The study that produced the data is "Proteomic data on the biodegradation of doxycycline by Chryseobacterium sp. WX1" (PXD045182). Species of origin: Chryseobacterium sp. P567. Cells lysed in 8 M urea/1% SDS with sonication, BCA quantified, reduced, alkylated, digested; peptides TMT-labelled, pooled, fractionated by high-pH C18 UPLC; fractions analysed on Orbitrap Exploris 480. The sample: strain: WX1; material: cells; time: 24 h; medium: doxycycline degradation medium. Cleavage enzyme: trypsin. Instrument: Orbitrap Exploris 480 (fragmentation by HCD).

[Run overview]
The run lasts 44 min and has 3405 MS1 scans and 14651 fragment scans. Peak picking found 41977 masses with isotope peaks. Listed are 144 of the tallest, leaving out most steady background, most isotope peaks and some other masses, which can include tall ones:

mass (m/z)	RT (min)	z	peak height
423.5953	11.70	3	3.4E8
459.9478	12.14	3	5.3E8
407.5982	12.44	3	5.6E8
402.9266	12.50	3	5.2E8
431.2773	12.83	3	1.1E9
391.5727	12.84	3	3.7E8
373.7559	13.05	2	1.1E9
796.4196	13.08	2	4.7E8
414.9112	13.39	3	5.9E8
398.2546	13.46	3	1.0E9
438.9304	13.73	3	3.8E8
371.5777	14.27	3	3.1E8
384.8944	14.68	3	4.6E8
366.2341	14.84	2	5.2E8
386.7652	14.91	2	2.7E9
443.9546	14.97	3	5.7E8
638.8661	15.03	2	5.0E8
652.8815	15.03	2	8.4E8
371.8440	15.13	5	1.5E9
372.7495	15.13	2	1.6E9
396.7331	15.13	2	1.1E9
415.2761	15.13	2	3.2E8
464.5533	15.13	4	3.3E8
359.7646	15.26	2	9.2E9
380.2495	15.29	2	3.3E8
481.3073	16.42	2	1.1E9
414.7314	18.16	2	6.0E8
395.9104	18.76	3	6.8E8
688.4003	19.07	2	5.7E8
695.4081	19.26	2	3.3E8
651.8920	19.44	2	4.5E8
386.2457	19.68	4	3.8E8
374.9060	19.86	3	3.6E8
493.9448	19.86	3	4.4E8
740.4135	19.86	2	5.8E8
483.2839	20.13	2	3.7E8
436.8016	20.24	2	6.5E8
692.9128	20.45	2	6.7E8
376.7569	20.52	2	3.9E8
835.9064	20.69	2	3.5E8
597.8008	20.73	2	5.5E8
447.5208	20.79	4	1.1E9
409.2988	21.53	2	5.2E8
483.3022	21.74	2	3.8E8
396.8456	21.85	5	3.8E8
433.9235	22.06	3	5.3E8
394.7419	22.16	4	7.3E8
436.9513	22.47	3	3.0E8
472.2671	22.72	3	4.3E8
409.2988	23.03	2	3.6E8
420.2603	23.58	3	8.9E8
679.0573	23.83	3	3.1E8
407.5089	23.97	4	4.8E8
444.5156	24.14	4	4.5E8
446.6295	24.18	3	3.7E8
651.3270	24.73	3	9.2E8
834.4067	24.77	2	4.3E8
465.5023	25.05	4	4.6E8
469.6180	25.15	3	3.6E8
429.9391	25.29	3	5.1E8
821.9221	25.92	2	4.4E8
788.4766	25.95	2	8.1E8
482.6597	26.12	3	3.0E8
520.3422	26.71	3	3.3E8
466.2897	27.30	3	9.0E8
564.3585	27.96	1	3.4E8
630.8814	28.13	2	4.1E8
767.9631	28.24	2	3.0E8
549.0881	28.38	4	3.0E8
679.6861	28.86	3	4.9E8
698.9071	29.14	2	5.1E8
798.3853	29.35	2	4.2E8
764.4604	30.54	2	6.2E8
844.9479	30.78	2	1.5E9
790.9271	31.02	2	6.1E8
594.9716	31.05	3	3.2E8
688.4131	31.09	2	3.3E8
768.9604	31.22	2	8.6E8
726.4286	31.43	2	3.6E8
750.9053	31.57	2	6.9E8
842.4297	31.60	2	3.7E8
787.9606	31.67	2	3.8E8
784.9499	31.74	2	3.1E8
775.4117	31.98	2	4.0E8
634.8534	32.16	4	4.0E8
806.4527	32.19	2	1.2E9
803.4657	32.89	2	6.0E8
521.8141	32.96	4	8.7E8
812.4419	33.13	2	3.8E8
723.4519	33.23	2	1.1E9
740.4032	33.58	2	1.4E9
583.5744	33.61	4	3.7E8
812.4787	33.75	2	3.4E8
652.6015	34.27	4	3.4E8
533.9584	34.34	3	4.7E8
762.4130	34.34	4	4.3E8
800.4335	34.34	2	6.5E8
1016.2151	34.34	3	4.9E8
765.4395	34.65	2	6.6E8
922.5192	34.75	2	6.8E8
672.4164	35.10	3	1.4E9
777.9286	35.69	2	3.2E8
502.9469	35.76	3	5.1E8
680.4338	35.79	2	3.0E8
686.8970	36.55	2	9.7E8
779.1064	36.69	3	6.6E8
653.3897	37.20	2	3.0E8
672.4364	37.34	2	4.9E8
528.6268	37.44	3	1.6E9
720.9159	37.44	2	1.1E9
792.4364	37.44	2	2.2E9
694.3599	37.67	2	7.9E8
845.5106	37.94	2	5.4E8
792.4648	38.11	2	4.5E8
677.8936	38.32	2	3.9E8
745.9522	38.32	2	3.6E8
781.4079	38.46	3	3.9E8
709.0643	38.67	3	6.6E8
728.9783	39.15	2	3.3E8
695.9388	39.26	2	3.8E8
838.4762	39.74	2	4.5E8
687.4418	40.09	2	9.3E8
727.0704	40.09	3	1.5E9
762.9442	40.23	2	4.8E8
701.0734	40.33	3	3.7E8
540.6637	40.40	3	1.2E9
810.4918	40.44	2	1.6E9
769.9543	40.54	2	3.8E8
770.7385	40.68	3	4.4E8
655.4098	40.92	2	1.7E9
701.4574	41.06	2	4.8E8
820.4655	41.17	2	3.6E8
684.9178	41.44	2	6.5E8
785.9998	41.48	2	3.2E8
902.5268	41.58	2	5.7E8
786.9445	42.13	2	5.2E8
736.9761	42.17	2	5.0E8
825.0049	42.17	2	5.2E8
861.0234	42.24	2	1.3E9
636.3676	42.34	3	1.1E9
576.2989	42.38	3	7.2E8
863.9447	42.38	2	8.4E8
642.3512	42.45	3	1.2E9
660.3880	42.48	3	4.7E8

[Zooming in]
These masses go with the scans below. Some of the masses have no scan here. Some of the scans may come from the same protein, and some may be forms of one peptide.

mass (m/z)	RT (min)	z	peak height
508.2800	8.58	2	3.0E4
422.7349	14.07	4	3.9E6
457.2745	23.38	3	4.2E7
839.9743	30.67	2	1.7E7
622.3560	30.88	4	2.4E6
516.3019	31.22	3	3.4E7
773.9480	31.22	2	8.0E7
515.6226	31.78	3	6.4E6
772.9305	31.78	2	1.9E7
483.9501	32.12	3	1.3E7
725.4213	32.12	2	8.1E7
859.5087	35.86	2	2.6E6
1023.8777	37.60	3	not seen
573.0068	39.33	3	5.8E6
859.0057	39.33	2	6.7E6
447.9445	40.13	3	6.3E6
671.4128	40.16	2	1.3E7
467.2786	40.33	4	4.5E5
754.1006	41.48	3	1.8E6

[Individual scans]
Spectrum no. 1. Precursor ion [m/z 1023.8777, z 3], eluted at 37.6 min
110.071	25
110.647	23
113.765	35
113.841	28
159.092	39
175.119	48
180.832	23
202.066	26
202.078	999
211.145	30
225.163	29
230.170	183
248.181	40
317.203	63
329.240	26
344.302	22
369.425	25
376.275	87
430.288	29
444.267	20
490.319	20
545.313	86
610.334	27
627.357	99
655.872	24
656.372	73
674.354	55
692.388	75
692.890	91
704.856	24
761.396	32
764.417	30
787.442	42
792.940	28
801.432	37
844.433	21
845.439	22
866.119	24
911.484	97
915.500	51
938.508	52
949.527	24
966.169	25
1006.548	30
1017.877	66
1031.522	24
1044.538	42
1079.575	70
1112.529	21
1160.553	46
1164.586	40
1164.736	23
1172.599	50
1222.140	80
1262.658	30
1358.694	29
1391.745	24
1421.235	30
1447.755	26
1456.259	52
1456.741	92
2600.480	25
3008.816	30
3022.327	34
Assignment: [TMT6plex]-SIDEIQEQWIVDK[TMT6plex]DFHPQLNR picked at isotope +1 (firm, 99%)
Protein: Glycerol kinase (glpK, A0A411DNH5, Chryseobacterium indologenes)
Assignments:
110.071	25	Imm-H
110.647	23	?
113.765	35	?
113.841	28	?
159.092	39	Imm-W
175.119	48	y1
180.832	23	?
202.066	26	?
202.078	999	?
211.145	30	?
225.163	29	?
230.170	183	cleaved tag
248.181	40	?
317.203	63	b1
329.240	26	?
344.302	22	?
369.425	25	?
376.275	87	?
430.288	29	b2
444.267	20	?
490.319	20	?
545.313	86	b3
610.334	27	y5-NH3
627.357	99	y5
655.872	24	?
656.372	73	?
674.354	55	b4
692.388	75	y9++
692.890	91	y9++ iso1
704.856	24	?
761.396	32	?
764.417	30	y6
787.442	42	b5
792.940	28	?
801.432	37	?
844.433	21	?
845.439	22	?
866.119	24	?
911.484	97	y7
915.500	51	b6
938.508	52	?
949.527	24	?
966.169	25	?
1006.548	30	?
1017.877	66	p-NH3+++
1031.522	24	?
1044.538	42	b7
1079.575	70	b14++
1112.529	21	?
1160.553	46	?
1164.586	40	?
1164.736	23	?
1172.599	50	b8
1222.140	80	?
1262.658	30	y18++
1358.694	29	b9
1391.745	24	?
1421.235	30	?
1447.755	26	b20++
1456.259	52	?
1456.741	92	?
2600.480	25	?
3008.816	30	?
3022.327	34	?

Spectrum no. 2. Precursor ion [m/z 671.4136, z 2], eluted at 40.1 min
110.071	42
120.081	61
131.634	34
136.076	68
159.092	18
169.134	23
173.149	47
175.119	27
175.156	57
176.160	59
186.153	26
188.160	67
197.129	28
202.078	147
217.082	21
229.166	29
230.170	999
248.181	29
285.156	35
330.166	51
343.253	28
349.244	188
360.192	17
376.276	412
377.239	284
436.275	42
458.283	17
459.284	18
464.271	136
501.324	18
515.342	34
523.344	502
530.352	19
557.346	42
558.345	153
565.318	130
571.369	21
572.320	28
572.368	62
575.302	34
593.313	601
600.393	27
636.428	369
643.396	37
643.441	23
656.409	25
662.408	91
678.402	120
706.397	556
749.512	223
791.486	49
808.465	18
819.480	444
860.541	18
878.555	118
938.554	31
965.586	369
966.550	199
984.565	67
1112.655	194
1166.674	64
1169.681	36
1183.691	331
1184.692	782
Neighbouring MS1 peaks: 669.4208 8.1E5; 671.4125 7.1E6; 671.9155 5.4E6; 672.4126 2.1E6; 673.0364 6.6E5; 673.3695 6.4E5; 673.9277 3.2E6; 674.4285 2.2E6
Assignment: [TMT6plex]-FSEIIFK[TMT6plex] (firm, 99%)
Protein: Long-chain fatty acid--CoA ligase (EU348_03695, A0A411DJ28, Chryseobacterium indologenes)
Assignments:
110.071	42	?
120.081	61	Imm-F
131.634	34	?
136.076	68	?
159.092	18	?
169.134	23	?
173.149	47	?
175.119	27	?
175.156	57	?
176.160	59	?
186.153	26	?
188.160	67	?
197.129	28	?
202.078	147	?
217.082	21	SE internal
229.166	29	?
230.170	999	cleaved tag
248.181	29	?
285.156	35	?
330.166	51	SEI internal
343.253	28	?
349.244	188	a1
360.192	17	?
376.276	412	y1
377.239	284	b1
436.275	42	a2
458.283	17	?
459.284	18	?
464.271	136	b2
501.324	18	?
515.342	34	?
523.344	502	y2
530.352	19	?
557.346	42	?
558.345	153	?
565.318	130	a3
571.369	21	?
572.320	28	?
572.368	62	?
575.302	34	b3-H2O
593.313	601	b3
600.393	27	?
636.428	369	y3
643.396	37	?
643.441	23	?
656.409	25	?
662.408	91	p-H2O++
678.402	120	a4
706.397	556	b4
749.512	223	y4
791.486	49	a5
808.465	18	?
819.480	444	b5
860.541	18	y5-H2O
878.555	118	y5
938.554	31	a6
965.586	369	y6
966.550	199	b6
984.565	67	?
1112.655	194	?
1166.674	64	?
1169.681	36	?
1183.691	331	?
1184.692	782	?

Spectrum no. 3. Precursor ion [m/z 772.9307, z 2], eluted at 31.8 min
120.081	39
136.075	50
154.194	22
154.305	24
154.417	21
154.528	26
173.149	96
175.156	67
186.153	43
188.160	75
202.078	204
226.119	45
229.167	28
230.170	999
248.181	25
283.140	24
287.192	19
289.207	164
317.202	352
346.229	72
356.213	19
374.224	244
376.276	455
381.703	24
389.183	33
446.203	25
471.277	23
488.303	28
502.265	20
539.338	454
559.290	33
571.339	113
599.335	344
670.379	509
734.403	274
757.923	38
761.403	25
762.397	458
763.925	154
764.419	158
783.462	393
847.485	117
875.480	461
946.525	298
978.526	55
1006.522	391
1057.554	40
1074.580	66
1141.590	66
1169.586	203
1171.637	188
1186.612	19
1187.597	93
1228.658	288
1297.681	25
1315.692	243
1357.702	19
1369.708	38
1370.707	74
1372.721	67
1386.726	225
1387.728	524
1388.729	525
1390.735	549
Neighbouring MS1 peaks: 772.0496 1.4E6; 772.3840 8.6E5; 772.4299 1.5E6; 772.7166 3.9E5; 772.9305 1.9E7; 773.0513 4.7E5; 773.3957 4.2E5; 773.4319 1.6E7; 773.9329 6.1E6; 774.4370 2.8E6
Assignment: [TMT6plex]-SGPQYLMYK[TMT6plex] (firm, 99%)
Protein: GNAT family N-acetyltransferase (EU348_14790, A0A411DPT5, Chryseobacterium indologenes)
Assignments:
120.081	39	?
136.075	50	Imm-Y
154.194	22	?
154.305	24	?
154.417	21	?
154.528	26	?
173.149	96	?
175.156	67	?
186.153	43	?
188.160	75	?
202.078	204	?
226.119	45	PQ internal
229.167	28	?
230.170	999	cleaved tag
248.181	25	?
283.140	24	GPQ internal
287.192	19	?
289.207	164	a1
317.202	352	b1
346.229	72	a2
356.213	19	b2-H2O
374.224	244	b2
376.276	455	y1
381.703	24	?
389.183	33	PQY internal
446.203	25	GPQY internal
471.277	23	b3
488.303	28	?
502.265	20	PQYL internal
539.338	454	y2
559.290	33	?
571.339	113	a4
599.335	344	b4
670.379	509	y3
734.403	274	a5
757.923	38	?
761.403	25	?
762.397	458	b5
763.925	154	p-H2O++
764.419	158	p-NH3++
783.462	393	y4
847.485	117	a6
875.480	461	b6
946.525	298	y5
978.526	55	a7
1006.522	391	b7
1057.554	40	y6-NH3
1074.580	66	y6
1141.590	66	a8
1169.586	203	b8
1171.637	188	y7
1186.612	19	?
1187.597	93	?
1228.658	288	y8
1297.681	25	?
1315.692	243	?
1357.702	19	?
1369.708	38	?
1370.707	74	?
1372.721	67	?
1386.726	225	?
1387.728	524	?
1388.729	525	?
1390.735	549	?

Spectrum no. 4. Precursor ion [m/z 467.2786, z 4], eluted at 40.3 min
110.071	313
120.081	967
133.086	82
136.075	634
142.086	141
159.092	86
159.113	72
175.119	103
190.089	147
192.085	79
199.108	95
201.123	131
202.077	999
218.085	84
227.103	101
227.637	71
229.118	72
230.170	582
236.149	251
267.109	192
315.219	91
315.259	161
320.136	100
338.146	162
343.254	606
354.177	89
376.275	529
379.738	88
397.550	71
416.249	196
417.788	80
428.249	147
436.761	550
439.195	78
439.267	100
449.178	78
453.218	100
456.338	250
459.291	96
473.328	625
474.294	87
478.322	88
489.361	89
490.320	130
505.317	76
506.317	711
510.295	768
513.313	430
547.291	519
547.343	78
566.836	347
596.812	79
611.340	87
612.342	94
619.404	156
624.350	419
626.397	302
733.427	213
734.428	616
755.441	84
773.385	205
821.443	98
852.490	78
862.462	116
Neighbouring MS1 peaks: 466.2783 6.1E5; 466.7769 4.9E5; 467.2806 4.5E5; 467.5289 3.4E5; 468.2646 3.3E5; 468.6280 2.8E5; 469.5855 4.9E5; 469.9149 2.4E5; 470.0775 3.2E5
Assignment: [TMT6plex]-LYLDLFNERPK[TMT6plex] (firm, 99%)
Protein: Coproporphyrinogen-III oxidase (AOB46_05760, A0A0N0IXN5, Chryseobacterium indologenes)
Assignments:
110.071	313	?
120.081	967	Imm-F
133.086	82	?
136.075	634	Imm-Y
142.086	141	?
159.092	86	?
159.113	72	?
175.119	103	?
190.089	147	?
192.085	79	?
199.108	95	?
201.123	131	LD-CO internal
202.077	999	?
218.085	84	?
227.103	101	?
227.637	71	?
229.118	72	LD internal
230.170	582	cleaved tag
236.149	251	?
267.109	192	?
315.219	91	y3++
315.259	161	a1
320.136	100	?
338.146	162	?
343.254	606	b1
354.177	89	?
376.275	529	y1
379.738	88	y4++
397.550	71	?
416.249	196	?
417.788	80	?
428.249	147	y5-NH3++
436.761	550	y5++
439.195	78	?
439.267	100	?
449.178	78	?
453.218	100	?
456.338	250	?
459.291	96	?
473.328	625	y2
474.294	87	?
478.322	88	a2
489.361	89	?
490.320	130	?
505.317	76	?
506.317	711	b2
510.295	768	y6++
513.313	430	?
547.291	519	?
547.343	78	?
566.836	347	y7++
596.812	79	?
611.340	87	?
612.342	94	?
619.404	156	b3
624.350	419	y8++
626.397	302	?
733.427	213	?
734.428	616	b4
755.441	84	?
773.385	205	?
821.443	98	?
852.490	78	?
862.462	116	?

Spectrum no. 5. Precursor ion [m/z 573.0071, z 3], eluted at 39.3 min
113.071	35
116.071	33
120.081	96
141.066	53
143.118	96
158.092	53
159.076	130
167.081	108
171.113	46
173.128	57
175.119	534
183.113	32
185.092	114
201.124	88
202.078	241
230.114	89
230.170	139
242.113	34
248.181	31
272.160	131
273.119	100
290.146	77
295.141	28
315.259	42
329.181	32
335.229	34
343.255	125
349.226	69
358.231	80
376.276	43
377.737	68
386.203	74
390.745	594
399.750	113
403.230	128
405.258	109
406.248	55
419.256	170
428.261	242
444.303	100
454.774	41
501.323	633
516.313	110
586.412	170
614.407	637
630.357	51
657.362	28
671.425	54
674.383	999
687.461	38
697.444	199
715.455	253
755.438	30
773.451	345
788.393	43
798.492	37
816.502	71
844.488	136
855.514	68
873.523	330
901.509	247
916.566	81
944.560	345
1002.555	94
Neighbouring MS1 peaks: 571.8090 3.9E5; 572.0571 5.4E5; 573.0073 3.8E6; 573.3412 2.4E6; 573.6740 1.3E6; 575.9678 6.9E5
Assignment: [TMT6plex]-LTGLTTGAVTGLIDR (firm, 99%)
Protein: MarR family transcriptional regulator (EU348_11520, A0A411DN37, Chryseobacterium indologenes)
Assignments:
113.071	35	?
116.071	33	?
120.081	96	?
141.066	53	TG-H2O internal
143.118	96	GL-CO internal
158.092	53	y1-NH3
159.076	130	TG internal
167.081	108	?
171.113	46	GL internal
173.128	57	VT-CO internal
175.119	534	y1
183.113	32	VT-H2O internal
185.092	114	?
201.124	88	VT internal
202.078	241	?
230.114	89	TGA internal
230.170	139	cleaved tag
242.113	34	?
248.181	31	?
272.160	131	TGL internal
273.119	100	y2-NH3
290.146	77	y2
295.141	28	?
315.259	42	a1
329.181	32	y6-NH3++
335.229	34	?
343.255	125	b1
349.226	69	?
358.231	80	?
376.276	43	?
377.737	68	?
386.203	74	y3-NH3
390.745	594	?
399.750	113	?
403.230	128	y3
405.258	109	?
406.248	55	?
419.256	170	?
428.261	242	?
444.303	100	b2
454.774	41	?
501.323	633	b3
516.313	110	y4
586.412	170	a4
614.407	637	b4
630.357	51	?
657.362	28	y6-NH3
671.425	54	?
674.383	999	y6
687.461	38	a5
697.444	199	b5-H2O
715.455	253	b5
755.438	30	y7-H2O
773.451	345	y7
788.393	43	?
798.492	37	b6-H2O
816.502	71	b6
844.488	136	y8
855.514	68	b7-H2O
873.523	330	b7
901.509	247	y9
916.566	81	a8
944.560	345	b8
1002.555	94	y10

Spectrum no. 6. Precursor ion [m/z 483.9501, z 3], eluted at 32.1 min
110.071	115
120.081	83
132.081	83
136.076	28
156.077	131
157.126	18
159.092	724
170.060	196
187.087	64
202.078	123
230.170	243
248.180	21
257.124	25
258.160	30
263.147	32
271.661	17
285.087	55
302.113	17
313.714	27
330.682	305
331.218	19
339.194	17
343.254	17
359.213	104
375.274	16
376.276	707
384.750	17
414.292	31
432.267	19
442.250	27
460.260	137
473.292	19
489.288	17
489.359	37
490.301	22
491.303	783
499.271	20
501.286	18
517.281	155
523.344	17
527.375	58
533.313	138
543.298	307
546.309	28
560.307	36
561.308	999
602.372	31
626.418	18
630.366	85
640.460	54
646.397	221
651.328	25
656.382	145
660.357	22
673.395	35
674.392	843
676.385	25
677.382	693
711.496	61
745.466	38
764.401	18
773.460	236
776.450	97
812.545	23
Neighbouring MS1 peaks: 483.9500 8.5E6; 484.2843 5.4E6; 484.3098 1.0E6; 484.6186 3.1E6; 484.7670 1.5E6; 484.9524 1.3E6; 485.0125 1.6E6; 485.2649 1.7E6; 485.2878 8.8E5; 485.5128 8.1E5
Assignment: [TMT6plex]-ETTIVWDK[TMT6plex] (firm, 99%)
Protein: Glycerol kinase (glpK, A0A411DNH5, Chryseobacterium indologenes)
Assignments:
110.071	115	?
120.081	83	?
132.081	83	?
136.076	28	?
156.077	131	?
157.126	18	?
159.092	724	Imm-W
170.060	196	?
187.087	64	?
202.078	123	?
230.170	243	cleaved tag
248.180	21	?
257.124	25	?
258.160	30	?
263.147	32	?
271.661	17	?
285.087	55	?
302.113	17	WD internal
313.714	27	?
330.682	305	y3-NH3++
331.218	19	a1
339.194	17	y3++
343.254	17	?
359.213	104	b1
375.274	16	?
376.276	707	y1
384.750	17	?
414.292	31	?
432.267	19	a2
442.250	27	b2-H2O
460.260	137	b2
473.292	19	y2-H2O
489.288	17	?
489.359	37	?
490.301	22	?
491.303	783	y2
499.271	20	?
501.286	18	?
517.281	155	?
523.344	17	?
527.375	58	?
533.313	138	a3
543.298	307	b3-H2O
546.309	28	?
560.307	36	?
561.308	999	b3
602.372	31	?
626.418	18	?
630.366	85	?
640.460	54	?
646.397	221	a4
651.328	25	?
656.382	145	b4-H2O
660.357	22	y3-NH3
673.395	35	?
674.392	843	b4
676.385	25	?
677.382	693	y3
711.496	61	?
745.466	38	a5
764.401	18	?
773.460	236	b5
776.450	97	y4
812.545	23	?

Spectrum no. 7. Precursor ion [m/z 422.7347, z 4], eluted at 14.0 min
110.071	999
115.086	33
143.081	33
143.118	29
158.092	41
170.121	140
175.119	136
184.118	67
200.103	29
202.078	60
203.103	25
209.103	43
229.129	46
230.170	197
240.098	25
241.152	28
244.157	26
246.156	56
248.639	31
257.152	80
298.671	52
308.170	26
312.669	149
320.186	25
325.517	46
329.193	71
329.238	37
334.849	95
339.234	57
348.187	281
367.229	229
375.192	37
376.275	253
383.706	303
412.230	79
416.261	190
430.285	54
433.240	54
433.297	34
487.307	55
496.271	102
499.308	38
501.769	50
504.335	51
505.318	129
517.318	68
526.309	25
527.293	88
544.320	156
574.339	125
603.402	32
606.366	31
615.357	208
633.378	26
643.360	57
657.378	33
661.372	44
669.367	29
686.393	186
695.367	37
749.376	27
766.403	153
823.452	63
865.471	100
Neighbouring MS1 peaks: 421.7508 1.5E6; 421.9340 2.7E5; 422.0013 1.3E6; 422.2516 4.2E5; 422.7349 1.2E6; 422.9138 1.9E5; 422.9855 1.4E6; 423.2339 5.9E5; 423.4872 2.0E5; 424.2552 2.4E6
Assignment: [TMT6plex]-HEQAAVHAAQGLAR (firm, 99%)
Protein: Acetolactate synthase (ilvB, A0AAD0YXC5, Chryseobacterium indologenes)
Assignments:
110.071	999	Imm-H
115.086	33	AA-CO internal
143.081	33	AA internal
143.118	29	?
158.092	41	y1-NH3
170.121	140	?
175.119	136	y1
184.118	67	b1++
200.103	29	QA internal
202.078	60	?
203.103	25	?
209.103	43	HA internal
229.129	46	y2-NH3
230.170	197	cleaved tag
240.098	25	?
241.152	28	?
244.157	26	?
246.156	56	y2
248.639	31	b2++
257.152	80	?
298.671	52	?
308.170	26	AVH internal
312.669	149	b3++
320.186	25	?
325.517	46	?
329.193	71	?
329.238	37	?
334.849	95	b7+++
339.234	57	a1
348.187	281	b4++
367.229	229	b1
375.192	37	b5-NH3++
376.275	253	?
383.706	303	b5++
412.230	79	y8++
416.261	190	y4
430.285	54	?
433.240	54	b6++
433.297	34	?
487.307	55	?
496.271	102	b2
499.308	38	?
501.769	50	b7++
504.335	51	?
505.318	129	?
517.318	68	?
526.309	25	?
527.293	88	y5-NH3
544.320	156	y5
574.339	125	?
603.402	32	?
606.366	31	?
615.357	208	y6
633.378	26	?
643.360	57	?
657.378	33	?
661.372	44	?
669.367	29	y7-NH3
686.393	186	y7
695.367	37	b4
749.376	27	b5-NH3
766.403	153	b5
823.452	63	y8
865.471	100	b6

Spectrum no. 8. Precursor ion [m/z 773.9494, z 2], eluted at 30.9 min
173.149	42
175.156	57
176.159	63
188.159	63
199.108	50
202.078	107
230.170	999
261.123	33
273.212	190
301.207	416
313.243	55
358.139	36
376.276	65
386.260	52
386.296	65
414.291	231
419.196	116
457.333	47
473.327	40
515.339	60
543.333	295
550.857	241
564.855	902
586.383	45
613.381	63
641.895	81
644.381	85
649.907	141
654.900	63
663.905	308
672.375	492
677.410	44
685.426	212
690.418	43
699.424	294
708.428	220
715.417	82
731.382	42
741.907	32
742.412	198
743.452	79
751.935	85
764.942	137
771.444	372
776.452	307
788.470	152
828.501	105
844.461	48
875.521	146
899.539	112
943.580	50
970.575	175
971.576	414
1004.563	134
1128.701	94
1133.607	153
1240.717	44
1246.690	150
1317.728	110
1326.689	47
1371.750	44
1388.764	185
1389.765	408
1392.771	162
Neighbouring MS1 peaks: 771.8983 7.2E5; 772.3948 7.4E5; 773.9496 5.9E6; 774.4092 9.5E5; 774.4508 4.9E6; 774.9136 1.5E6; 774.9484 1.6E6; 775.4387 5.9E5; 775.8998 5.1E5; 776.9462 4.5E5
Assignment: [TMT6plex]-ALEEVK[TMT6plex]PTAM (firm, 99%)
Protein: Long-chain fatty acid--CoA ligase (EU348_03695, A0A411DJ28, Chryseobacterium indologenes)
Assignments:
173.149	42	?
175.156	57	?
176.159	63	?
188.159	63	?
199.108	50	PT internal
202.078	107	?
230.170	999	cleaved tag
261.123	33	?
273.212	190	a1
301.207	416	b1
313.243	55	?
358.139	36	?
376.276	65	?
386.260	52	?
386.296	65	a2
414.291	231	b2
419.196	116	y4
457.333	47	VK[TMT6plex] internal
473.327	40	?
515.339	60	a3
543.333	295	b3
550.857	241	?
564.855	902	b6++
586.383	45	?
613.381	63	b7++
641.895	81	?
644.381	85	a4
649.907	141	?
654.900	63	b8-H2O++
663.905	308	b8++
672.375	492	b4
677.410	44	?
685.426	212	?
690.418	43	b9-H2O++
699.424	294	b9++
708.428	220	?
715.417	82	EEVK[TMT6plex] internal
731.382	42	?
741.907	32	?
742.412	198	?
743.452	79	a5
751.935	85	?
764.942	137	p-H2O++
771.444	372	b5
776.452	307	y5
788.470	152	?
828.501	105	?
844.461	48	?
875.521	146	y6
899.539	112	?
943.580	50	?
970.575	175	?
971.576	414	?
1004.563	134	y7
1128.701	94	b6
1133.607	153	y8
1240.717	44	?
1246.690	150	y9
1317.728	110	?
1326.689	47	?
1371.750	44	?
1388.764	185	?
1389.765	408	?
1392.771	162	?

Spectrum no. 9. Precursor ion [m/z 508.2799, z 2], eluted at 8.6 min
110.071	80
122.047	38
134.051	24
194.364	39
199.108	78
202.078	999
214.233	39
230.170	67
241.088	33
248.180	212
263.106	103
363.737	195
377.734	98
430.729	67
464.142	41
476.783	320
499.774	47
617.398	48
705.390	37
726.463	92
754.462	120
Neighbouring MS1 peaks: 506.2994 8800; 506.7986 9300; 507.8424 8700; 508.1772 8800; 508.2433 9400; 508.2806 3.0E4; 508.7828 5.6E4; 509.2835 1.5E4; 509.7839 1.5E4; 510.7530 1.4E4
Assignment: not identified

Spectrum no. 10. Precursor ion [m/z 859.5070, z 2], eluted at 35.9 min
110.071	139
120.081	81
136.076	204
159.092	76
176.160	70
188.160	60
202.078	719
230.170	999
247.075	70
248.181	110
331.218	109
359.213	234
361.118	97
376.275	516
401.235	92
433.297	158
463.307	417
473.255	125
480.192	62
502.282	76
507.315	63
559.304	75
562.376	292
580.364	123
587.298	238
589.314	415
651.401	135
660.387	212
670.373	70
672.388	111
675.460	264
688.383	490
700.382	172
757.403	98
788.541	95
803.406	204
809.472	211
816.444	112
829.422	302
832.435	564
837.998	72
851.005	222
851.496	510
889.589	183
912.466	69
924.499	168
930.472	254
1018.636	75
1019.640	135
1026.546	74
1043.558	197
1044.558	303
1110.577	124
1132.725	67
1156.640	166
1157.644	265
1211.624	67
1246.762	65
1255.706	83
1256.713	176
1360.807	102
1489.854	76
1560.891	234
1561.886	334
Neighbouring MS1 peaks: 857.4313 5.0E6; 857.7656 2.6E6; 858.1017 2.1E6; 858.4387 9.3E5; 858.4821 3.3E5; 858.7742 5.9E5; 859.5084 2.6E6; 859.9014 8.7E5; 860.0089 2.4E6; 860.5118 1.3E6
Assignment: [TMT6plex]-ENNLETIIVSK[TMT6plex] (firm, 99%)
Protein: Long-chain fatty acid--CoA ligase (EU348_03695, A0A411DJ28, Chryseobacterium indologenes)
Assignments:
110.071	139	?
120.081	81	?
136.076	204	?
159.092	76	?
176.160	70	?
188.160	60	?
202.078	719	?
230.170	999	cleaved tag
247.075	70	?
248.181	110	?
331.218	109	a1
359.213	234	b1
361.118	97	?
376.275	516	y1
401.235	92	?
433.297	158	?
463.307	417	y2
473.255	125	b2
480.192	62	?
502.282	76	?
507.315	63	?
559.304	75	a3
562.376	292	y3
580.364	123	?
587.298	238	b3
589.314	415	?
651.401	135	?
660.387	212	?
670.373	70	?
672.388	111	a4
675.460	264	y4
688.383	490	?
700.382	172	b4
757.403	98	?
788.541	95	y5
803.406	204	?
809.472	211	?
816.444	112	?
829.422	302	b5
832.435	564	?
837.998	72	?
851.005	222	?
851.496	510	?
889.589	183	y6
912.466	69	b6-H2O
924.499	168	?
930.472	254	b6
1018.636	75	y7
1019.640	135	?
1026.546	74	?
1043.558	197	b7
1044.558	303	?
1110.577	124	?
1132.725	67	?
1156.640	166	b8
1157.644	265	?
1211.624	67	?
1246.762	65	?
1255.706	83	b9
1256.713	176	?
1360.807	102	?
1489.854	76	?
1560.891	234	?
1561.886	334	?

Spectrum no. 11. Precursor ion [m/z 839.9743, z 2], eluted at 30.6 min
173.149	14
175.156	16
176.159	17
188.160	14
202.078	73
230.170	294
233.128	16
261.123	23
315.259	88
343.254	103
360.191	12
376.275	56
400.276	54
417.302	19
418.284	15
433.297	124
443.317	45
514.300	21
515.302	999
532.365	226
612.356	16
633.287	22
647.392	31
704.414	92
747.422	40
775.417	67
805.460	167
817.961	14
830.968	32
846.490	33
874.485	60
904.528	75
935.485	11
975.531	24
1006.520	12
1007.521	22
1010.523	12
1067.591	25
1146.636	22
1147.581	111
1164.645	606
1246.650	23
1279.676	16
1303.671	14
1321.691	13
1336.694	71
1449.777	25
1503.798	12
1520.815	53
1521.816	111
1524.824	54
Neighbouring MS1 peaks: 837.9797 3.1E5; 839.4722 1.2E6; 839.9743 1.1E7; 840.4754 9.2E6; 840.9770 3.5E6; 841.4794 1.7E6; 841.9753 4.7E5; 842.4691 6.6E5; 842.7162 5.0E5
Assignment: [TMT6plex]-IGDPYVTGE[Methyl]AGK[TMT6plex] (good, 90%)
Protein: Aminotransferase class I/II-fold pyridoxal phosphate-dependent enzyme (EU348_21135, A0A411DT26, Chryseobacterium indologenes)
Assignments:
173.149	14	?
175.156	16	?
176.159	17	?
188.160	14	?
202.078	73	?
230.170	294	cleaved tag
233.128	16	PY-CO internal
261.123	23	PY internal
315.259	88	a1
343.254	103	b1
360.191	12	PYV internal
376.275	56	y1
400.276	54	b2
417.302	19	?
418.284	15	?
433.297	124	y2
443.317	45	?
514.300	21	?
515.302	999	b3
532.365	226	?
612.356	16	b4
633.287	22	?
647.392	31	y4
704.414	92	y5
747.422	40	a5
775.417	67	b5
805.460	167	y6
817.961	14	?
830.968	32	p-H2O++
846.490	33	a6
874.485	60	b6
904.528	75	y7
935.485	11	?
975.531	24	b7
1006.520	12	?
1007.521	22	?
1010.523	12	?
1067.591	25	y8
1146.636	22	y9-H2O
1147.581	111	?
1164.645	606	y9
1246.650	23	b10
1279.676	16	y10
1303.671	14	b11
1321.691	13	?
1336.694	71	y11
1449.777	25	?
1503.798	12	?
1520.815	53	?
1521.816	111	?
1524.824	54	?

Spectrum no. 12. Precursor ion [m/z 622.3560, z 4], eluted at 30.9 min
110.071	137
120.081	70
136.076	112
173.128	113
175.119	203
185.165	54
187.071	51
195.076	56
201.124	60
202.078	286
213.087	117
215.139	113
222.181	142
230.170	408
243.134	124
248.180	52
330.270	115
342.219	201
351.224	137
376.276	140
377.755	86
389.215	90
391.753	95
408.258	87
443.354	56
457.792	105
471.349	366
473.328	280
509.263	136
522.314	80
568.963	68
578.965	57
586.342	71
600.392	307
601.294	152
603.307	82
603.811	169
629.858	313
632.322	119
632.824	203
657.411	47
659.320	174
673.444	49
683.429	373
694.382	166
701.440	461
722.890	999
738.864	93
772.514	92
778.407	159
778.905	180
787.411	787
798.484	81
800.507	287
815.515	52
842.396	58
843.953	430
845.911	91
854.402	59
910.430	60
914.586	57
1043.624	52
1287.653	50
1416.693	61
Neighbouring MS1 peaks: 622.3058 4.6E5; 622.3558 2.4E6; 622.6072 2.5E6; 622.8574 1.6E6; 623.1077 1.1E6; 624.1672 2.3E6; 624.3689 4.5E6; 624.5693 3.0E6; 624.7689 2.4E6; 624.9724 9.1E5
Assignment: K[TMT6plex]IETVLEGESQEVWRPK[TMT6plex] (firm, 99%)
Protein: Bacillithiol biosynthesis deacetylase BshB1 (bshB1, A0A411DHX9, Chryseobacterium indologenes)
Assignments:
110.071	137	?
120.081	70	?
136.076	112	?
173.128	113	TV-CO internal
175.119	203	?
185.165	54	?
187.071	51	EG internal
195.076	56	?
201.124	60	TV internal
202.078	286	?
213.087	117	?
215.139	113	IE-CO internal
222.181	142	?
230.170	408	cleaved tag
243.134	124	IE internal
248.180	52	?
330.270	115	a1
342.219	201	b4-H2O++
351.224	137	b4++
376.276	140	y1
377.755	86	?
389.215	90	?
391.753	95	b5-H2O++
408.258	87	y4++
443.354	56	a2
457.792	105	y5++
471.349	366	b2
473.328	280	y2
509.263	136	?
522.314	80	y6++
568.963	68	?
578.965	57	?
586.342	71	y7++
600.392	307	b3
601.294	152	?
603.307	82	?
603.811	169	?
629.858	313	y8++
632.322	119	?
632.824	203	?
657.411	47	?
659.320	174	?
673.444	49	a4
683.429	373	b4-H2O
694.382	166	y9++
701.440	461	b4
722.890	999	y10++
738.864	93	?
772.514	92	a5
778.407	159	b12-NH3++
778.905	180	y11-NH3++
787.411	787	y11++
798.484	81	y4-NH3
800.507	287	b5
815.515	52	y4
842.396	58	?
843.953	430	y12++
845.911	91	?
854.402	59	?
910.430	60	?
914.586	57	y5
1043.624	52	y6
1287.653	50	?
1416.693	61	?

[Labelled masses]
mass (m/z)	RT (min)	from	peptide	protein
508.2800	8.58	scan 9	unknown	-
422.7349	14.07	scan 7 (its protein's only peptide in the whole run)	[TMT6plex]-HEQAAVHAAQGLAR	ilvB (rests on one peptide)
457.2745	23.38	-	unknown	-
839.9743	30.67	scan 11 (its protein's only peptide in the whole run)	[TMT6plex]-IGDPYVTGE[Methyl]AGK[TMT6plex]	Aminotransferase class I/II-fold pyridoxal phosphate-dependent enzyme (A0A411DT26) (rests on one peptide)
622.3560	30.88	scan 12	K[TMT6plex]IETVLEGESQEVWRPK[TMT6plex]	bshB1
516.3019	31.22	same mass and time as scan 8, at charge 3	[TMT6plex]-ALEEVK[TMT6plex]PTAM	Long-chain fatty acid--CoA ligase (A0A411DJ28)
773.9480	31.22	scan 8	[TMT6plex]-ALEEVK[TMT6plex]PTAM	Long-chain fatty acid--CoA ligase (A0A411DJ28)
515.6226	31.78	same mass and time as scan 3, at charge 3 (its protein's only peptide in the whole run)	[TMT6plex]-SGPQYLMYK[TMT6plex]	GNAT family N-acetyltransferase (A0A411DPT5) (rests on one peptide)
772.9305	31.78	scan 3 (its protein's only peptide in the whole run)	[TMT6plex]-SGPQYLMYK[TMT6plex]	GNAT family N-acetyltransferase (A0A411DPT5) (rests on one peptide)
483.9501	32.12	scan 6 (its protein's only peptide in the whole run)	[TMT6plex]-ETTIVWDK[TMT6plex]	glpK (rests on one peptide)
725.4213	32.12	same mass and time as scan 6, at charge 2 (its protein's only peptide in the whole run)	[TMT6plex]-ETTIVWDK[TMT6plex]	glpK (rests on one peptide)
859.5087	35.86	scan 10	[TMT6plex]-ENNLETIIVSK[TMT6plex]	Long-chain fatty acid--CoA ligase (A0A411DJ28)
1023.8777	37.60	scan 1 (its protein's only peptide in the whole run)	[TMT6plex]-SIDEIQEQWIVDK[TMT6plex]DFHPQLNR picked at isotope +1	glpK (rests on one peptide)
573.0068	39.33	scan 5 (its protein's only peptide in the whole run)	[TMT6plex]-LTGLTTGAVTGLIDR	MarR family transcriptional regulator (A0A411DN37) (rests on one peptide)
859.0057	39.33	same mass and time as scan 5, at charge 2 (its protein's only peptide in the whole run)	[TMT6plex]-LTGLTTGAVTGLIDR	MarR family transcriptional regulator (A0A411DN37) (rests on one peptide)
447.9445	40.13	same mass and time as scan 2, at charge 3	[TMT6plex]-FSEIIFK[TMT6plex]	Long-chain fatty acid--CoA ligase (A0A411DJ28)
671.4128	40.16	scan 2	[TMT6plex]-FSEIIFK[TMT6plex]	Long-chain fatty acid--CoA ligase (A0A411DJ28)
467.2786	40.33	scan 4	[TMT6plex]-LYLDLFNERPK[TMT6plex]	Coproporphyrinogen-III oxidase (A0A0N0IXN5)
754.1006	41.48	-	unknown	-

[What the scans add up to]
- Scans 1 and 6: 2 peptides of Glycerol kinase (glpK, A0A411DNH5, Chryseobacterium indologenes). These scans cover residues 84-91 and 455-475 of its 498 residues.
- Scans 2, 8 and 10: 3 peptides of Long-chain fatty acid--CoA ligase (EU348_03695, A0A411DJ28, Chryseobacterium indologenes). These scans cover residues 37-43, 126-136 and 252-261 of its 588 residues.